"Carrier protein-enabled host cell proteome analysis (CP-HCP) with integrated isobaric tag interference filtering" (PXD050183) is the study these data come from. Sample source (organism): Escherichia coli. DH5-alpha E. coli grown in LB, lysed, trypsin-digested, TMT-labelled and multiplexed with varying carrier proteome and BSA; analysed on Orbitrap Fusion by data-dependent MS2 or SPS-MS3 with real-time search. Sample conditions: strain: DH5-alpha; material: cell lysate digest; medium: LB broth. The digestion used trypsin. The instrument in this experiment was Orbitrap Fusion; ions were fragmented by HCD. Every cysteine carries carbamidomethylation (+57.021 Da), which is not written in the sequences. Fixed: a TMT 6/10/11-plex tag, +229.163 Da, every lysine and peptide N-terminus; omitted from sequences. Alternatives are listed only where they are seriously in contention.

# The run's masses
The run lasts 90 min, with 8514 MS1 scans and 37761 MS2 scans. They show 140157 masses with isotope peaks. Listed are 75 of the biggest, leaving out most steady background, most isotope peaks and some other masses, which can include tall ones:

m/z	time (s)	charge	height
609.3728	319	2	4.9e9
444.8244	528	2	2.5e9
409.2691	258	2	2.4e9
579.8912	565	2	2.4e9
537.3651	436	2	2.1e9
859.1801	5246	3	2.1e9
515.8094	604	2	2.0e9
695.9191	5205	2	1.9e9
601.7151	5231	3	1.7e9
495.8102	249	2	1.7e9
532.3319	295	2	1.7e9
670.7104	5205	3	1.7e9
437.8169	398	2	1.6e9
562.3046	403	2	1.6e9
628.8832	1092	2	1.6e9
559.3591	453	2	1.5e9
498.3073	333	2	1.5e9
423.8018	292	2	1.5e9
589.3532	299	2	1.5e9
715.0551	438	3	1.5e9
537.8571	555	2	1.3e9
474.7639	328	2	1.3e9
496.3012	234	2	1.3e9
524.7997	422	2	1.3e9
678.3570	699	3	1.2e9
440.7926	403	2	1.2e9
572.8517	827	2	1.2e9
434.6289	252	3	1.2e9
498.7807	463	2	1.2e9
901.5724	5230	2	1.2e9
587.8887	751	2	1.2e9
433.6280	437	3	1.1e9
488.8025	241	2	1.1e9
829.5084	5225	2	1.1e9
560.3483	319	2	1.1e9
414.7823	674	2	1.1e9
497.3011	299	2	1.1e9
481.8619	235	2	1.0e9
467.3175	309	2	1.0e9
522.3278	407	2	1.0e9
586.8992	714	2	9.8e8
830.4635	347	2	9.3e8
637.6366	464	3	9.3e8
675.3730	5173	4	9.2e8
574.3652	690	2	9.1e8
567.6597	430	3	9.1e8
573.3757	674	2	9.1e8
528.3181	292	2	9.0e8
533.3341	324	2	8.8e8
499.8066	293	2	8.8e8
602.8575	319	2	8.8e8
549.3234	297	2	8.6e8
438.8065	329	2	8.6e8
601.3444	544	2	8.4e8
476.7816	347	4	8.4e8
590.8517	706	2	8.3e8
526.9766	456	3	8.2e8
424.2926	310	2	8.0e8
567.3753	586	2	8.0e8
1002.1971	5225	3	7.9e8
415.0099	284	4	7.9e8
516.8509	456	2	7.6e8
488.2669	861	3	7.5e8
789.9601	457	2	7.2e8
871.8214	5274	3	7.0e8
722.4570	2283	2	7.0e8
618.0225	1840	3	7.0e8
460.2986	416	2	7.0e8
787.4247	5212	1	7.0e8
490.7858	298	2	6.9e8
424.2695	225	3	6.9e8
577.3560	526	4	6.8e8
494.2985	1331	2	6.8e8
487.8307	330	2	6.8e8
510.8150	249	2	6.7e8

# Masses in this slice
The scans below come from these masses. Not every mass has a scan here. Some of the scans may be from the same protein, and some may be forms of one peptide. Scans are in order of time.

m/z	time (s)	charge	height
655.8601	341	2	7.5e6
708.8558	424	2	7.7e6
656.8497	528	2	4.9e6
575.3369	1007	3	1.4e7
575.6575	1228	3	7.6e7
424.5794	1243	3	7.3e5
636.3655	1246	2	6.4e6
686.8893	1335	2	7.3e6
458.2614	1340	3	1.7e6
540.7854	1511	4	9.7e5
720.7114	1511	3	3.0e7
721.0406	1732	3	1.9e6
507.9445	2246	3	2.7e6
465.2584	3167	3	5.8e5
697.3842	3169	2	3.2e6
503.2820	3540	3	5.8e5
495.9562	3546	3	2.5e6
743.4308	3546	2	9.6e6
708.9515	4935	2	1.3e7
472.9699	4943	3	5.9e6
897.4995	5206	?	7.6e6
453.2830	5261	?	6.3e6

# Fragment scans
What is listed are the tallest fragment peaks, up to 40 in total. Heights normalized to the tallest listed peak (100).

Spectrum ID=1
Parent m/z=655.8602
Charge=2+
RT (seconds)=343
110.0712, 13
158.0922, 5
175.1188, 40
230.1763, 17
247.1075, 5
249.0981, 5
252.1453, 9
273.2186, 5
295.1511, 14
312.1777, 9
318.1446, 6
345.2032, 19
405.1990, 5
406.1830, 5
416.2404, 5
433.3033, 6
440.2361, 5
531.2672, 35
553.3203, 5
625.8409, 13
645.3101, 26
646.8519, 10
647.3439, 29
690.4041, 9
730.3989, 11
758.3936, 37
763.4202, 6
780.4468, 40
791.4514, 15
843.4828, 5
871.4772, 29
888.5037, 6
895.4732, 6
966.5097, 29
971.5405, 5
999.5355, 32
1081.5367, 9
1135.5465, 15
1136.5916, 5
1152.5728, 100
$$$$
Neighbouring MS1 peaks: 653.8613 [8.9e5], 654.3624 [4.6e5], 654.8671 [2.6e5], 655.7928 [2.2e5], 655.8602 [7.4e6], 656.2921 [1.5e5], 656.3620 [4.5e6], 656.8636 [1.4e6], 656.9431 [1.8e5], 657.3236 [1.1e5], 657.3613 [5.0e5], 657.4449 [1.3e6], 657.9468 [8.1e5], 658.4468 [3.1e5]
Peak labels: 175.1188 [y1] | 312.1777 [y2] | 440.2361 [y3] | 553.3203 [y4] | 780.4468 [y6] | 895.4732 [y7] | 966.5097 [y8] | 345.2032 [b1] | 416.2404 [b2] | 531.2672 [b3] | 645.3101 [b4] | 758.3936 [b5] | 871.4772 [b6] | 999.5355 [b7] | 1136.5916 [b8] | 158.0922 [y1-NH3] | 295.1511 [y2-NH3] | 763.4202 [y6-NH3] | 730.3989 [a5] | 843.4828 [a6] | 971.5405 [a7] | 646.8519 [precursor-H2O++] | 647.3439 [precursor-NH3++] | 110.0712 [imm. H]
Best hit: DADNLLQHR (confident)

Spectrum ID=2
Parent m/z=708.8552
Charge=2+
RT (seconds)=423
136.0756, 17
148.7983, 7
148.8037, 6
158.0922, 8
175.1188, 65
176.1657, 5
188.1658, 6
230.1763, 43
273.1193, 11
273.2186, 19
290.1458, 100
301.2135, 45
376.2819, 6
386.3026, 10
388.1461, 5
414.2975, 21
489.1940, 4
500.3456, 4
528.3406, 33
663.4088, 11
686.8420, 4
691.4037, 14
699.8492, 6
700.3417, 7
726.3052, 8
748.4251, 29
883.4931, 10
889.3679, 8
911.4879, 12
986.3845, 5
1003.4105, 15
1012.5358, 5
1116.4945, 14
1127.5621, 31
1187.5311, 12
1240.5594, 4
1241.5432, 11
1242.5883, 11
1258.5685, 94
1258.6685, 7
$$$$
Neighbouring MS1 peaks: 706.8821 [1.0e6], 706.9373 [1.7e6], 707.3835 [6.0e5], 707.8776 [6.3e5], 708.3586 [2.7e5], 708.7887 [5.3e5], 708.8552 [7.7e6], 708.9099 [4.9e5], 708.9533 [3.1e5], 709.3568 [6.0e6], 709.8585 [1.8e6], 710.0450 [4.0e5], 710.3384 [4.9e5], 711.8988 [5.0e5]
Peak labels: 175.1188 [y1] | 290.1458 [y2] | 726.3052 [y6] | 889.3679 [y7] | 1003.4105 [y8] | 1116.4945 [y9] | 414.2975 [b2] | 528.3406 [b3] | 691.4037 [b4] | 748.4251 [b5] | 911.4879 [b6] | 1012.5358 [b7] | 1127.5621 [b8] | 1242.5883 [b9] | 158.0922 [y1-NH3] | 273.1193 [y2-NH3] | 388.1461 [y3-NH3] | 489.1940 [y4-NH3] | 986.3845 [y8-NH3] | 386.3026 [a2] | 500.3456 [a3] | 663.4088 [a4] | 883.4931 [a6] | 699.8492 [precursor-H2O++] | 700.3417 [precursor-NH3++] | 136.0756 [imm. Y]
Best hit: AINYGYTDDR (confident)

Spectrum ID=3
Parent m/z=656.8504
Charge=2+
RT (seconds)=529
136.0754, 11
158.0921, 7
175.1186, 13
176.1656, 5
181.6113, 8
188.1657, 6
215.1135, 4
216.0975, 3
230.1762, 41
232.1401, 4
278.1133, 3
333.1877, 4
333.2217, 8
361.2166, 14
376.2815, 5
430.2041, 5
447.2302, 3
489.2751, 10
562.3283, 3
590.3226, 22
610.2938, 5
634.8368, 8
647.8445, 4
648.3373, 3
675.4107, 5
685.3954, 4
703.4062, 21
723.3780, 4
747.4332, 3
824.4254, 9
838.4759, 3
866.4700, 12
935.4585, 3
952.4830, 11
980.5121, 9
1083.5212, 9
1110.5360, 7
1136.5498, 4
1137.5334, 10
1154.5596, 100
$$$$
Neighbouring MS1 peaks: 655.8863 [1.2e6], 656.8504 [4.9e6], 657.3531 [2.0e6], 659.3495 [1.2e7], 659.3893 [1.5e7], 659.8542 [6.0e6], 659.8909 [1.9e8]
Peak labels: 175.1186 [y1] | 232.1401 [y2] | 333.1877 [y3] | 447.2302 [y4] | 610.2938 [y5] | 723.3780 [y6] | 824.4254 [y7] | 952.4830 [y8] | 590.3226 [b3] | 703.4062 [b4] | 866.4700 [b5] | 980.5121 [b6] | 158.0921 [y1-NH3] | 215.1135 [y2-NH3] | 430.2041 [y4-NH3] | 935.4585 [y8-NH3] | 685.3954 [b4-H2O] | 647.8445 [precursor-H2O++] | 648.3373 [precursor-NH3++] | 216.0975 [int. NT] | 278.1133 [int. YN] | 136.0754 [imm. Y]
Best hit: MQTLYNTGR (confident)

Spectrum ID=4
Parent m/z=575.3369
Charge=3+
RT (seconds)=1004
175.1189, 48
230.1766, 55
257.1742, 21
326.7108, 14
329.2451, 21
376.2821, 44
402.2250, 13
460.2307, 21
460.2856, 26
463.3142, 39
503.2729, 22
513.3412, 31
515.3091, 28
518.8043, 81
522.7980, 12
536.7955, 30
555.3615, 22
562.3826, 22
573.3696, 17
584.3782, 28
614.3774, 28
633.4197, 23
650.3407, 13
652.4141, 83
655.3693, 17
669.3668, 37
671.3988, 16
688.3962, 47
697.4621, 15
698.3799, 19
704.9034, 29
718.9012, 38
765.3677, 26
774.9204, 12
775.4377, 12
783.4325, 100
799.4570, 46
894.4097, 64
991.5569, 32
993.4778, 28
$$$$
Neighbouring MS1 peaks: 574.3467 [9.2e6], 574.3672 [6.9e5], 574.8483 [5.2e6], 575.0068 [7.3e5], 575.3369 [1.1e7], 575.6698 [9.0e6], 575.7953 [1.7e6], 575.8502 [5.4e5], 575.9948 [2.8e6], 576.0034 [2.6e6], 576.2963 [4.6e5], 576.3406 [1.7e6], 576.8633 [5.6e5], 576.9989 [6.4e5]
Peak labels: 175.1189 [y1] | 555.3615 [y5] | 652.4141 [y6] | 326.7108 [y6++] | 518.8043 [y9++] | 698.3799 [y12++] | 329.2451 [b1] | 460.2856 [b2] | 573.3696 [b3] | 688.3962 [b4] | 536.7955 [b7++] | 669.3668 [b10++] | 718.9012 [b11++] | 775.4377 [b12++]
Best hit: VMIDNNRPPAVLR (confident)

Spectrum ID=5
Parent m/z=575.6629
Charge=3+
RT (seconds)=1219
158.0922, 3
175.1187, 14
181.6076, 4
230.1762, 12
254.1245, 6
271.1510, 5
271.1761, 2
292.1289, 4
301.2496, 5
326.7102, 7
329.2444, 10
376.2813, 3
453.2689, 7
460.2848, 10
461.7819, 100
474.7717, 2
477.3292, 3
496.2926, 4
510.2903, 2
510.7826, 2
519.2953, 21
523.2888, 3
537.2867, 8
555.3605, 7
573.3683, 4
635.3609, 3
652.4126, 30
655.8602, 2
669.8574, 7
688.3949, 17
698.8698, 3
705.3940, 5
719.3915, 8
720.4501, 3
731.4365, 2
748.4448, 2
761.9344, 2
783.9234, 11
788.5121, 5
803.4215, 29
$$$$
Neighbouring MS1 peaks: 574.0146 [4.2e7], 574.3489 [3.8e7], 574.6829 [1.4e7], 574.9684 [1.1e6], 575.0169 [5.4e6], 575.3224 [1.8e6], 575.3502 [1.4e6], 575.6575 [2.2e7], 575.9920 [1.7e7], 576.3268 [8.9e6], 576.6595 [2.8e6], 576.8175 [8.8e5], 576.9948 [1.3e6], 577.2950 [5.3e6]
Compared with scan 4, this peptide measures about 0.98 Da heavier. The peaks in common include scan 4's b1, b2, b3, b4, y1, y5, y6 and y6++. Moved by the same mass, divided by the ion's charge: scan 4's b7++ to 537.2867, b10++ to 669.8574, b11++ to 719.3915, y9++ to 519.2953, y12++ to 698.8698.
Peak labels: 175.1187 [y1] | 555.3605 [y5] | 652.4126 [y6] | 326.7102 [y6++] | 461.7819 [y8++] | 519.2953 [y9++] | 698.8698 [y12++] | 329.2444 [b1] | 460.2848 [b2] | 573.3683 [b3] | 688.3949 [b4] | 803.4215 [b5] | 537.2867 [b7++] | 669.8574 [b10++] | 719.3915 [b11++] | 158.0922 [y1-NH3] | 271.1761 [y2-NH3] | 453.2689 [y8-NH3++] | 510.7826 [y9-NH3++] | 301.2496 [a1] | 271.1510 [int. NR]
Best hit: VMIDN[Deamidated]NRPPAVLR (confident)

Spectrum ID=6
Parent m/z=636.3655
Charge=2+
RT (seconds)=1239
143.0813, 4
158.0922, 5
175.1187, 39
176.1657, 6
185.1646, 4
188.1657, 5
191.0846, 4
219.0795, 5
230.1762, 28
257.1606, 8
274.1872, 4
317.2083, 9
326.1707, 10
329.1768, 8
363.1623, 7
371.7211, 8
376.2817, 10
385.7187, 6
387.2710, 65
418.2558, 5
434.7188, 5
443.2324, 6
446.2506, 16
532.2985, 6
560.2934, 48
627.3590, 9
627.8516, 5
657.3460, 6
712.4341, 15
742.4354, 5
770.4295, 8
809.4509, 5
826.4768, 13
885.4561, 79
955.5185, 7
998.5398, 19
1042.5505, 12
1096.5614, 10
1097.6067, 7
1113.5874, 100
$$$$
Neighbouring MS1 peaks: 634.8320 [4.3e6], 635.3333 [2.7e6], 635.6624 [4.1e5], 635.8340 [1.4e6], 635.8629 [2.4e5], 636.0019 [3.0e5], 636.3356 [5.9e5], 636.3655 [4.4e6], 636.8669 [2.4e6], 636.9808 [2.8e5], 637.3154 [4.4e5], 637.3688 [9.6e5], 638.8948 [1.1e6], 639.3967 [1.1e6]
Peak labels: 175.1187 [y1] | 274.1872 [y2] | 387.2710 [y3] | 712.4341 [y6] | 826.4768 [y7] | 955.5185 [y8] | 317.2083 [b1] | 446.2506 [b2] | 560.2934 [b3] | 657.3460 [b4] | 770.4295 [b5] | 885.4561 [b6] | 998.5398 [b7] | 1097.6067 [b8] | 158.0922 [y1-NH3] | 257.1606 [y2-NH3] | 809.4509 [y7-NH3] | 418.2558 [a2] | 532.2985 [a3] | 742.4354 [a5] | 627.3590 [precursor-H2O++] | 627.8516 [precursor-NH3++] | 326.1707 [int. PID]
Best hit: SENPIDLVR (confident)

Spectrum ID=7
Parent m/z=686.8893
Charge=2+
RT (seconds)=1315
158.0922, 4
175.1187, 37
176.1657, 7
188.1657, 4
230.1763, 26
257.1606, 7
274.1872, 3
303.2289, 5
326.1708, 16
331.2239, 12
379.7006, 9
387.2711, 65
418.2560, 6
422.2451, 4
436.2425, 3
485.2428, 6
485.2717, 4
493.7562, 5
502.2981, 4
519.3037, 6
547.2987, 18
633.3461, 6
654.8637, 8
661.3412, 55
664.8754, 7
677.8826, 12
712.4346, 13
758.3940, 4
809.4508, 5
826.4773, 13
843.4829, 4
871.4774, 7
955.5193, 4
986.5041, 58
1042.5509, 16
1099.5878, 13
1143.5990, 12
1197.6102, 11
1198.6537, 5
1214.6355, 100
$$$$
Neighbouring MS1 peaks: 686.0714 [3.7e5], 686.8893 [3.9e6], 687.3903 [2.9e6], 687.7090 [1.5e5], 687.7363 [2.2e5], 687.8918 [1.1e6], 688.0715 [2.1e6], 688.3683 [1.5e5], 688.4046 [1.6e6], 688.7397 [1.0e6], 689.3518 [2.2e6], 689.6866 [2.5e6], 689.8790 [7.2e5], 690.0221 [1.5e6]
Against scan 6, this peptide measures about 101.05 Da heavier. The peaks in common include that scan's y1, y2, y3, y6, y7 and y8. Shifted by that mass: that scan's b1 to 418.2560 (b2 here), b2 to 547.2987 (b3 here), b3 to 661.3412 (b4 here), b4 to 758.3940 (b5 here), b5 to 871.4774 (b6 here).
Peak labels: 175.1187 [y1] | 274.1872 [y2] | 387.2711 [y3] | 502.2981 [y4] | 712.4346 [y6] | 826.4773 [y7] | 955.5193 [y8] | 1042.5509 [y9] | 331.2239 [b1] | 418.2560 [b2] | 547.2987 [b3] | 661.3412 [b4] | 758.3940 [b5] | 871.4774 [b6] | 986.5041 [b7] | 1099.5878 [b8] | 1198.6537 [b9] | 158.0922 [y1-NH3] | 257.1606 [y2-NH3] | 485.2717 [y4-NH3] | 809.4508 [y7-NH3] | 303.2289 [a1] | 519.3037 [a3] | 633.3461 [a4] | 843.4829 [a6] | 677.8826 [precursor-H2O++] | 326.1708 [int. PID]
Best hit: TSENPIDLVR (confident)

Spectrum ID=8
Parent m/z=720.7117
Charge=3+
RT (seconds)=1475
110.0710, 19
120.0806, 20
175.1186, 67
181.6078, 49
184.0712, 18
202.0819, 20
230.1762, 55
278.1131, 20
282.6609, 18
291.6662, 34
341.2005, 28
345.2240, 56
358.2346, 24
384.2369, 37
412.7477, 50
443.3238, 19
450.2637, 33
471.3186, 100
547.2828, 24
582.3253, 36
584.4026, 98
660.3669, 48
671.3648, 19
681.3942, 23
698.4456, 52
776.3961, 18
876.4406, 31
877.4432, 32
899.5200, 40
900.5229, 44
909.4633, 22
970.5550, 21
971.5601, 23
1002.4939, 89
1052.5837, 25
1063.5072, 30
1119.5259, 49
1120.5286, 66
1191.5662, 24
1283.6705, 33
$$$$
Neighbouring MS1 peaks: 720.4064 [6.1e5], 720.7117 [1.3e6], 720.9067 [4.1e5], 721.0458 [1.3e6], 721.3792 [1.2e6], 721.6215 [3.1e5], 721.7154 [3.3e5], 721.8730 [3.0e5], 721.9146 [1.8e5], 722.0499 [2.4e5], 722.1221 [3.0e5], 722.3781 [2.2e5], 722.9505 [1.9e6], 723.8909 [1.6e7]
Peak labels: 175.1186 [y1] | 345.2240 [y3] | 547.2828 [y5] | 660.3669 [y6] | 876.4406 [y8] | 1119.5259 [y11] | 358.2346 [b2] | 471.3186 [b3] | 584.4026 [b4] | 698.4456 [b5] | 899.5200 [b8] | 970.5550 [b9] | 443.3238 [a3] | 184.0712 [int. NS-H2O] | 202.0819 [int. NS] | 877.4432 [y8 iso1] | 900.5229 [b8 iso1] | 971.5601 [b9 iso1] | 1120.5286 [y11 iso1]
Best hit: AGLINSGGAAGGETDLSDAVR (confident)

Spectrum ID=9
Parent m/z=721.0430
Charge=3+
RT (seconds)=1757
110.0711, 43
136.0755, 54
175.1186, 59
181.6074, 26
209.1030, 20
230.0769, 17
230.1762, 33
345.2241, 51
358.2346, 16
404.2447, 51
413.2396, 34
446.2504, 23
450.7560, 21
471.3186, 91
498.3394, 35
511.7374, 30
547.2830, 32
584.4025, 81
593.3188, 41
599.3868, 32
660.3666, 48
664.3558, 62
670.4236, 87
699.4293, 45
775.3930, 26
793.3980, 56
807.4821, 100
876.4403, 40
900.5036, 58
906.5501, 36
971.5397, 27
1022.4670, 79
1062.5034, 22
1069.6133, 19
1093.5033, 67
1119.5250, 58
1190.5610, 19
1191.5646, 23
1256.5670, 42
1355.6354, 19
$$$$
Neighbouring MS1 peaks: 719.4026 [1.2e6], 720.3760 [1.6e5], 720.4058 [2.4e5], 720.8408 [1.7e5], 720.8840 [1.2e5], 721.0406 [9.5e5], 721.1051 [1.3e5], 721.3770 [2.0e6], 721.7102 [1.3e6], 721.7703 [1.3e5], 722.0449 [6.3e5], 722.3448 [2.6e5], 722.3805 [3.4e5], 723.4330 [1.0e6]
Relative to scan 8, this peptide measures about 0.99 Da heavier. Recurring here: scan 8's b4, y1, y3, y5, y6, y8 and y11. Moved by the same mass: that scan's b5 to 699.4293, b8 to 900.5036, b9 to 971.5397.
Peak labels: 175.1186 [y1] | 345.2241 [y3] | 547.2830 [y5] | 660.3666 [y6] | 775.3930 [y7] | 876.4403 [y8] | 1062.5034 [y10] | 1119.5250 [y11] | 1190.5610 [y12] | 584.4025 [b4] | 699.4293 [b5] | 900.5036 [b8] | 971.5397 [b9] | 1191.5646 [y12 iso1]
Best hit: AGLIN[Deamidated]SGGAAGGETDLSDAVR (confident)

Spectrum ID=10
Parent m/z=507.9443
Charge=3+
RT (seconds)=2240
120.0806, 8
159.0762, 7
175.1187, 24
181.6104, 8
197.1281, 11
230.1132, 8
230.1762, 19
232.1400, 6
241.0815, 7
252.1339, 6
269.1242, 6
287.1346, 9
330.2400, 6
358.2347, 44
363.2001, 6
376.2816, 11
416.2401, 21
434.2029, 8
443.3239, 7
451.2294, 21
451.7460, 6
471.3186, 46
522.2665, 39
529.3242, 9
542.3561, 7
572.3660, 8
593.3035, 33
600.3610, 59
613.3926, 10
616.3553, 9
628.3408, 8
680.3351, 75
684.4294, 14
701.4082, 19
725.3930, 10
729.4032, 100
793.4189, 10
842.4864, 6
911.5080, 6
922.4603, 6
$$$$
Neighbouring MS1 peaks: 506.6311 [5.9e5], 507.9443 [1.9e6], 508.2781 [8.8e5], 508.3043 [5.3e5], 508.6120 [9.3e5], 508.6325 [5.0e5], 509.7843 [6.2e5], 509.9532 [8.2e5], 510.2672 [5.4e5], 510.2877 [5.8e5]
Peak labels: 175.1187 [y1] | 451.2294 [y3] | 522.2665 [y4] | 593.3035 [y5] | 680.3351 [y6] | 793.4189 [y7] | 922.4603 [y8] | 600.3610 [b3] | 729.4032 [b4] | 842.4864 [b5] | 287.1346 [y2-NH3] | 434.2029 [y3-NH3] | 911.5080 [b6-H2O] | 572.3660 [a3] | 159.0762 [int. SA] | 230.1132 [int. SAA] | 120.0806 [imm. F]
Best hit: QIEEISAAFER (confident)

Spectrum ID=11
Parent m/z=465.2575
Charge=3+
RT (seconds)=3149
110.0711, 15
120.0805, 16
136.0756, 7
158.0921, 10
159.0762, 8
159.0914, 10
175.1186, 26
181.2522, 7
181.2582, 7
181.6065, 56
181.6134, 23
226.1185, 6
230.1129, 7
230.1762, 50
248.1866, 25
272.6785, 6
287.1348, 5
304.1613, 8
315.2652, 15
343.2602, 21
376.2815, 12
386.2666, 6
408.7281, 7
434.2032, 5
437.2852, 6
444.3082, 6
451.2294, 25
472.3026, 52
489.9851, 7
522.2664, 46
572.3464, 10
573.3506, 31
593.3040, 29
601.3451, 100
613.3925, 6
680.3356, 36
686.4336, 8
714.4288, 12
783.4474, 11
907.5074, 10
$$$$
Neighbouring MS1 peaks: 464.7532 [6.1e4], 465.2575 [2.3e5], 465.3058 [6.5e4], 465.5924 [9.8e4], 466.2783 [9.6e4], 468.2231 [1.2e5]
Against scan 10, the neutral mass is about 128.06 Da lighter. Recurring here: that scan's y1, y3, y4, y5 and y6. Moved by the same mass: scan 10's b4 to 601.3451 (b3 here), b5 to 714.4288 (b4 here).
Peak labels: 175.1186 [y1] | 304.1613 [y2] | 451.2294 [y3] | 226.1185 [y3++] | 522.2664 [y4] | 593.3040 [y5] | 680.3356 [y6] | 601.3451 [b3] | 714.4288 [b4] | 158.0921 [y1-NH3] | 287.1348 [y2-NH3] | 434.2032 [y3-NH3] | 783.4474 [b5-H2O] | 159.0762 [int. SA] | 230.1129 [int. SAA] | 120.0805 [imm. F]
Best hit: IEEISAAFER (confident)

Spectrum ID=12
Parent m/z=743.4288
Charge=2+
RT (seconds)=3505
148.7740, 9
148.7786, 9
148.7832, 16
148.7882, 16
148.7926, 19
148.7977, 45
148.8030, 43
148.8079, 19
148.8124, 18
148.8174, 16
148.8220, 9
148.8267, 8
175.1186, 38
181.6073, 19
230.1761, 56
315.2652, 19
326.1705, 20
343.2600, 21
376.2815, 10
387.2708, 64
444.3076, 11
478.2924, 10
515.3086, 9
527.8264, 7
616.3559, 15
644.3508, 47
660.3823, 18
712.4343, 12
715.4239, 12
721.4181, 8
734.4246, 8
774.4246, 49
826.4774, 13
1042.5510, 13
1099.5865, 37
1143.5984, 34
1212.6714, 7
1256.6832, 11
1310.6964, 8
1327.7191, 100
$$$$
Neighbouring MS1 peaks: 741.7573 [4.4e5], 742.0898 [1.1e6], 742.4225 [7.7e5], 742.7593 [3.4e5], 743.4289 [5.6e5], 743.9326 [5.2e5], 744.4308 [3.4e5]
Against scan 7, the neutral mass is about 113.08 Da heavier. Shared peaks include that scan's y1, y3, y6, y7 and y9. Shifted by that mass: that scan's b1 to 444.3076 (b2 here), b3 to 660.3823 (b4 here), b4 to 774.4246 (b5 here), b7 to 1099.5865 (b8 here), b8 to 1212.6714 (b9 here).
Peak labels: 175.1186 [y1] | 387.2708 [y3] | 712.4343 [y6] | 826.4774 [y7] | 1042.5510 [y9] | 1143.5984 [y10] | 343.2600 [b1] | 444.3076 [b2] | 660.3823 [b4] | 774.4246 [b5] | 1099.5865 [b8] | 1212.6714 [b9] | 315.2652 [a1] | 734.4246 [precursor-H2O++] | 326.1705 [int. PID]
Best hit: LTSENPIDLVR (confident)

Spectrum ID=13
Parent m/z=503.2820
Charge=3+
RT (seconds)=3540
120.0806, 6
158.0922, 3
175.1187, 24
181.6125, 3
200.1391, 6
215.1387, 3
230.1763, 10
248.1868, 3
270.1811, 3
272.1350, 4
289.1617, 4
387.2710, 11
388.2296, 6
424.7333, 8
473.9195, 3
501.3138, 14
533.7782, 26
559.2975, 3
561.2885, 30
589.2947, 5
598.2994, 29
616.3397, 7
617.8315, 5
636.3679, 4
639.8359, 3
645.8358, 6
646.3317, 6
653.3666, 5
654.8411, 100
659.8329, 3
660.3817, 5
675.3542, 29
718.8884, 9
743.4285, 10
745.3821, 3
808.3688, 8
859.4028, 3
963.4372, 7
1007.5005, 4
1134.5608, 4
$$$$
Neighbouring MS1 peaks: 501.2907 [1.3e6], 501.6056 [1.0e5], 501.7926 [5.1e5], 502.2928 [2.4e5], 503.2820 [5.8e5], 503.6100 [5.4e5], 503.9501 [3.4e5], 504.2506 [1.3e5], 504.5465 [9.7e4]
Peak labels: 175.1187 [y1] | 387.2710 [y3] | 424.7333 [y7++] | 660.3817 [b4] | 158.0922 [y1-NH3]
Best hit: LTSENPIDLVR plus a sodium ion in place of a proton (+21.982 Da), site not determined (doubtful)

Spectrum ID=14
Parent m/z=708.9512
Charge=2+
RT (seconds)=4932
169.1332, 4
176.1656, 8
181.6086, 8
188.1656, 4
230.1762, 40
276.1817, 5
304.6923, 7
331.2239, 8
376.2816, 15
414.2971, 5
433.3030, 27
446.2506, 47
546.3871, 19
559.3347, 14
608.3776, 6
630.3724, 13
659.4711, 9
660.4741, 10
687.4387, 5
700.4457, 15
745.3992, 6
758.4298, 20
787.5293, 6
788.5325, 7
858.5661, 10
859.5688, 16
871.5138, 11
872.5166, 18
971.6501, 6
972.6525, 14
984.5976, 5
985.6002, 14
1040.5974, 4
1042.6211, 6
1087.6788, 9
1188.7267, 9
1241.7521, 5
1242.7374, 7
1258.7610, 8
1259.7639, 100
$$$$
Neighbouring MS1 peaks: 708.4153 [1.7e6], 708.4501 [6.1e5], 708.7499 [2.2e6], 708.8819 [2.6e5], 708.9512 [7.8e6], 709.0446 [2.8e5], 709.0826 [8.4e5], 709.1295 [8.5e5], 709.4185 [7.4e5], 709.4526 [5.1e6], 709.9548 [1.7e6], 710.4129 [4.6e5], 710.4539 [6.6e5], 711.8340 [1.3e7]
Peak labels: 376.2816 [y1] | 433.3030 [y2] | 546.3871 [y3] | 659.4711 [y4] | 787.5293 [y5] | 858.5661 [y6] | 971.6501 [y7] | 331.2239 [b1] | 446.2506 [b2] | 559.3347 [b3] | 630.3724 [b4] | 758.4298 [b5] | 871.5138 [b6] | 984.5976 [b7] | 700.4457 [precursor-NH3++]
Best hit: TDIAQLLGK (confident)

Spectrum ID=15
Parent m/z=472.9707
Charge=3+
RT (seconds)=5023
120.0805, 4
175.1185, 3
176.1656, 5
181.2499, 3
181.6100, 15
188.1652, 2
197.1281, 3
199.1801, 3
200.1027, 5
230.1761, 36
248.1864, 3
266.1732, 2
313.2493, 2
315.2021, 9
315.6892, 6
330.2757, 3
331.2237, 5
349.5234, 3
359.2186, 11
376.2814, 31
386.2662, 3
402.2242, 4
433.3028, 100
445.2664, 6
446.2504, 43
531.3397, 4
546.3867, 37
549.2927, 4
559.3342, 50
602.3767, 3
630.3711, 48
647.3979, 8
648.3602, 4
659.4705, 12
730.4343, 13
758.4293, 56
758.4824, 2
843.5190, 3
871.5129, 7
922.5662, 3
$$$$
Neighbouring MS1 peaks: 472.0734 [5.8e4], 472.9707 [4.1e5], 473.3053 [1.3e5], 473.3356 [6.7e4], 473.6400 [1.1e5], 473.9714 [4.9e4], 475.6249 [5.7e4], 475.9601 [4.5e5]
The same neutral mass as scan 14, at another charge, but 2 min later. Recurring here: that scan's b3, b4, b5, b6, y1, y2, y3 and y4.
Peak labels: 376.2814 [y1] | 433.3028 [y2] | 546.3867 [y3] | 659.4705 [y4] | 331.2237 [b1] | 446.2504 [b2] | 559.3342 [b3] | 630.3711 [b4] | 758.4293 [b5] | 871.5129 [b6] | 531.3397 [a3] | 602.3767 [a4] | 730.4343 [a5] | 843.5190 [a6]
Best hit: TDIAQLLGK (confident)

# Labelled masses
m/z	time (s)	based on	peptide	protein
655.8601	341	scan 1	DADNLLQHR	fbaB
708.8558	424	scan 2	AINYGYTDDR	fbaB
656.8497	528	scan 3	MQTLYNTGR	fbaB
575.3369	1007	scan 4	VMIDNNRPPAVLR	fbaB
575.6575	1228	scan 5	VMIDN[Deamidated]NRPPAVLR	fbaB
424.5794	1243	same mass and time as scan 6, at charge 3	SENPIDLVR	fbaB
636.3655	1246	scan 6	SENPIDLVR	fbaB
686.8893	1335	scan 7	TSENPIDLVR	fbaB
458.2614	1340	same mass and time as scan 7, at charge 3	TSENPIDLVR	fbaB
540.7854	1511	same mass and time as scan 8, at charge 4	AGLINSGGAAGGETDLSDAVR	fbaB
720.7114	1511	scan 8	AGLINSGGAAGGETDLSDAVR	fbaB
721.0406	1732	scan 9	AGLIN[Deamidated]SGGAAGGETDLSDAVR	fbaB
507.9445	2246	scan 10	QIEEISAAFER	fbaB
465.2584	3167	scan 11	IEEISAAFER	fbaB
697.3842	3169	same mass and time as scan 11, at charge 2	IEEISAAFER	fbaB
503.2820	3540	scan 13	LTSENPIDLVR, carrying a sodium ion in place of a proton (+21.982 Da) at an undetermined site (only a guess)	fbaB, if the peptide is right
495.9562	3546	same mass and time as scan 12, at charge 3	LTSENPIDLVR	fbaB
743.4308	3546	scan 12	LTSENPIDLVR	fbaB
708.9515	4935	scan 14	TDIAQLLGK	fbaB
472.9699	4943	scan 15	TDIAQLLGK	fbaB
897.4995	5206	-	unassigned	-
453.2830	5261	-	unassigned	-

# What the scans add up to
- Scans 1, 2, 3, 4, 5, 6, 7, 8, 9, 10, 11, 12, 14 and 15: 11 peptides of Fructose-bisphosphate aldolase class 1 (fbaB, P0A991). These scans cover residues 2-19, 39-51, 53-61, 178-188, 249-258, 263-273 and 284-304 of its 350 residues. Scan 13 may belong here too.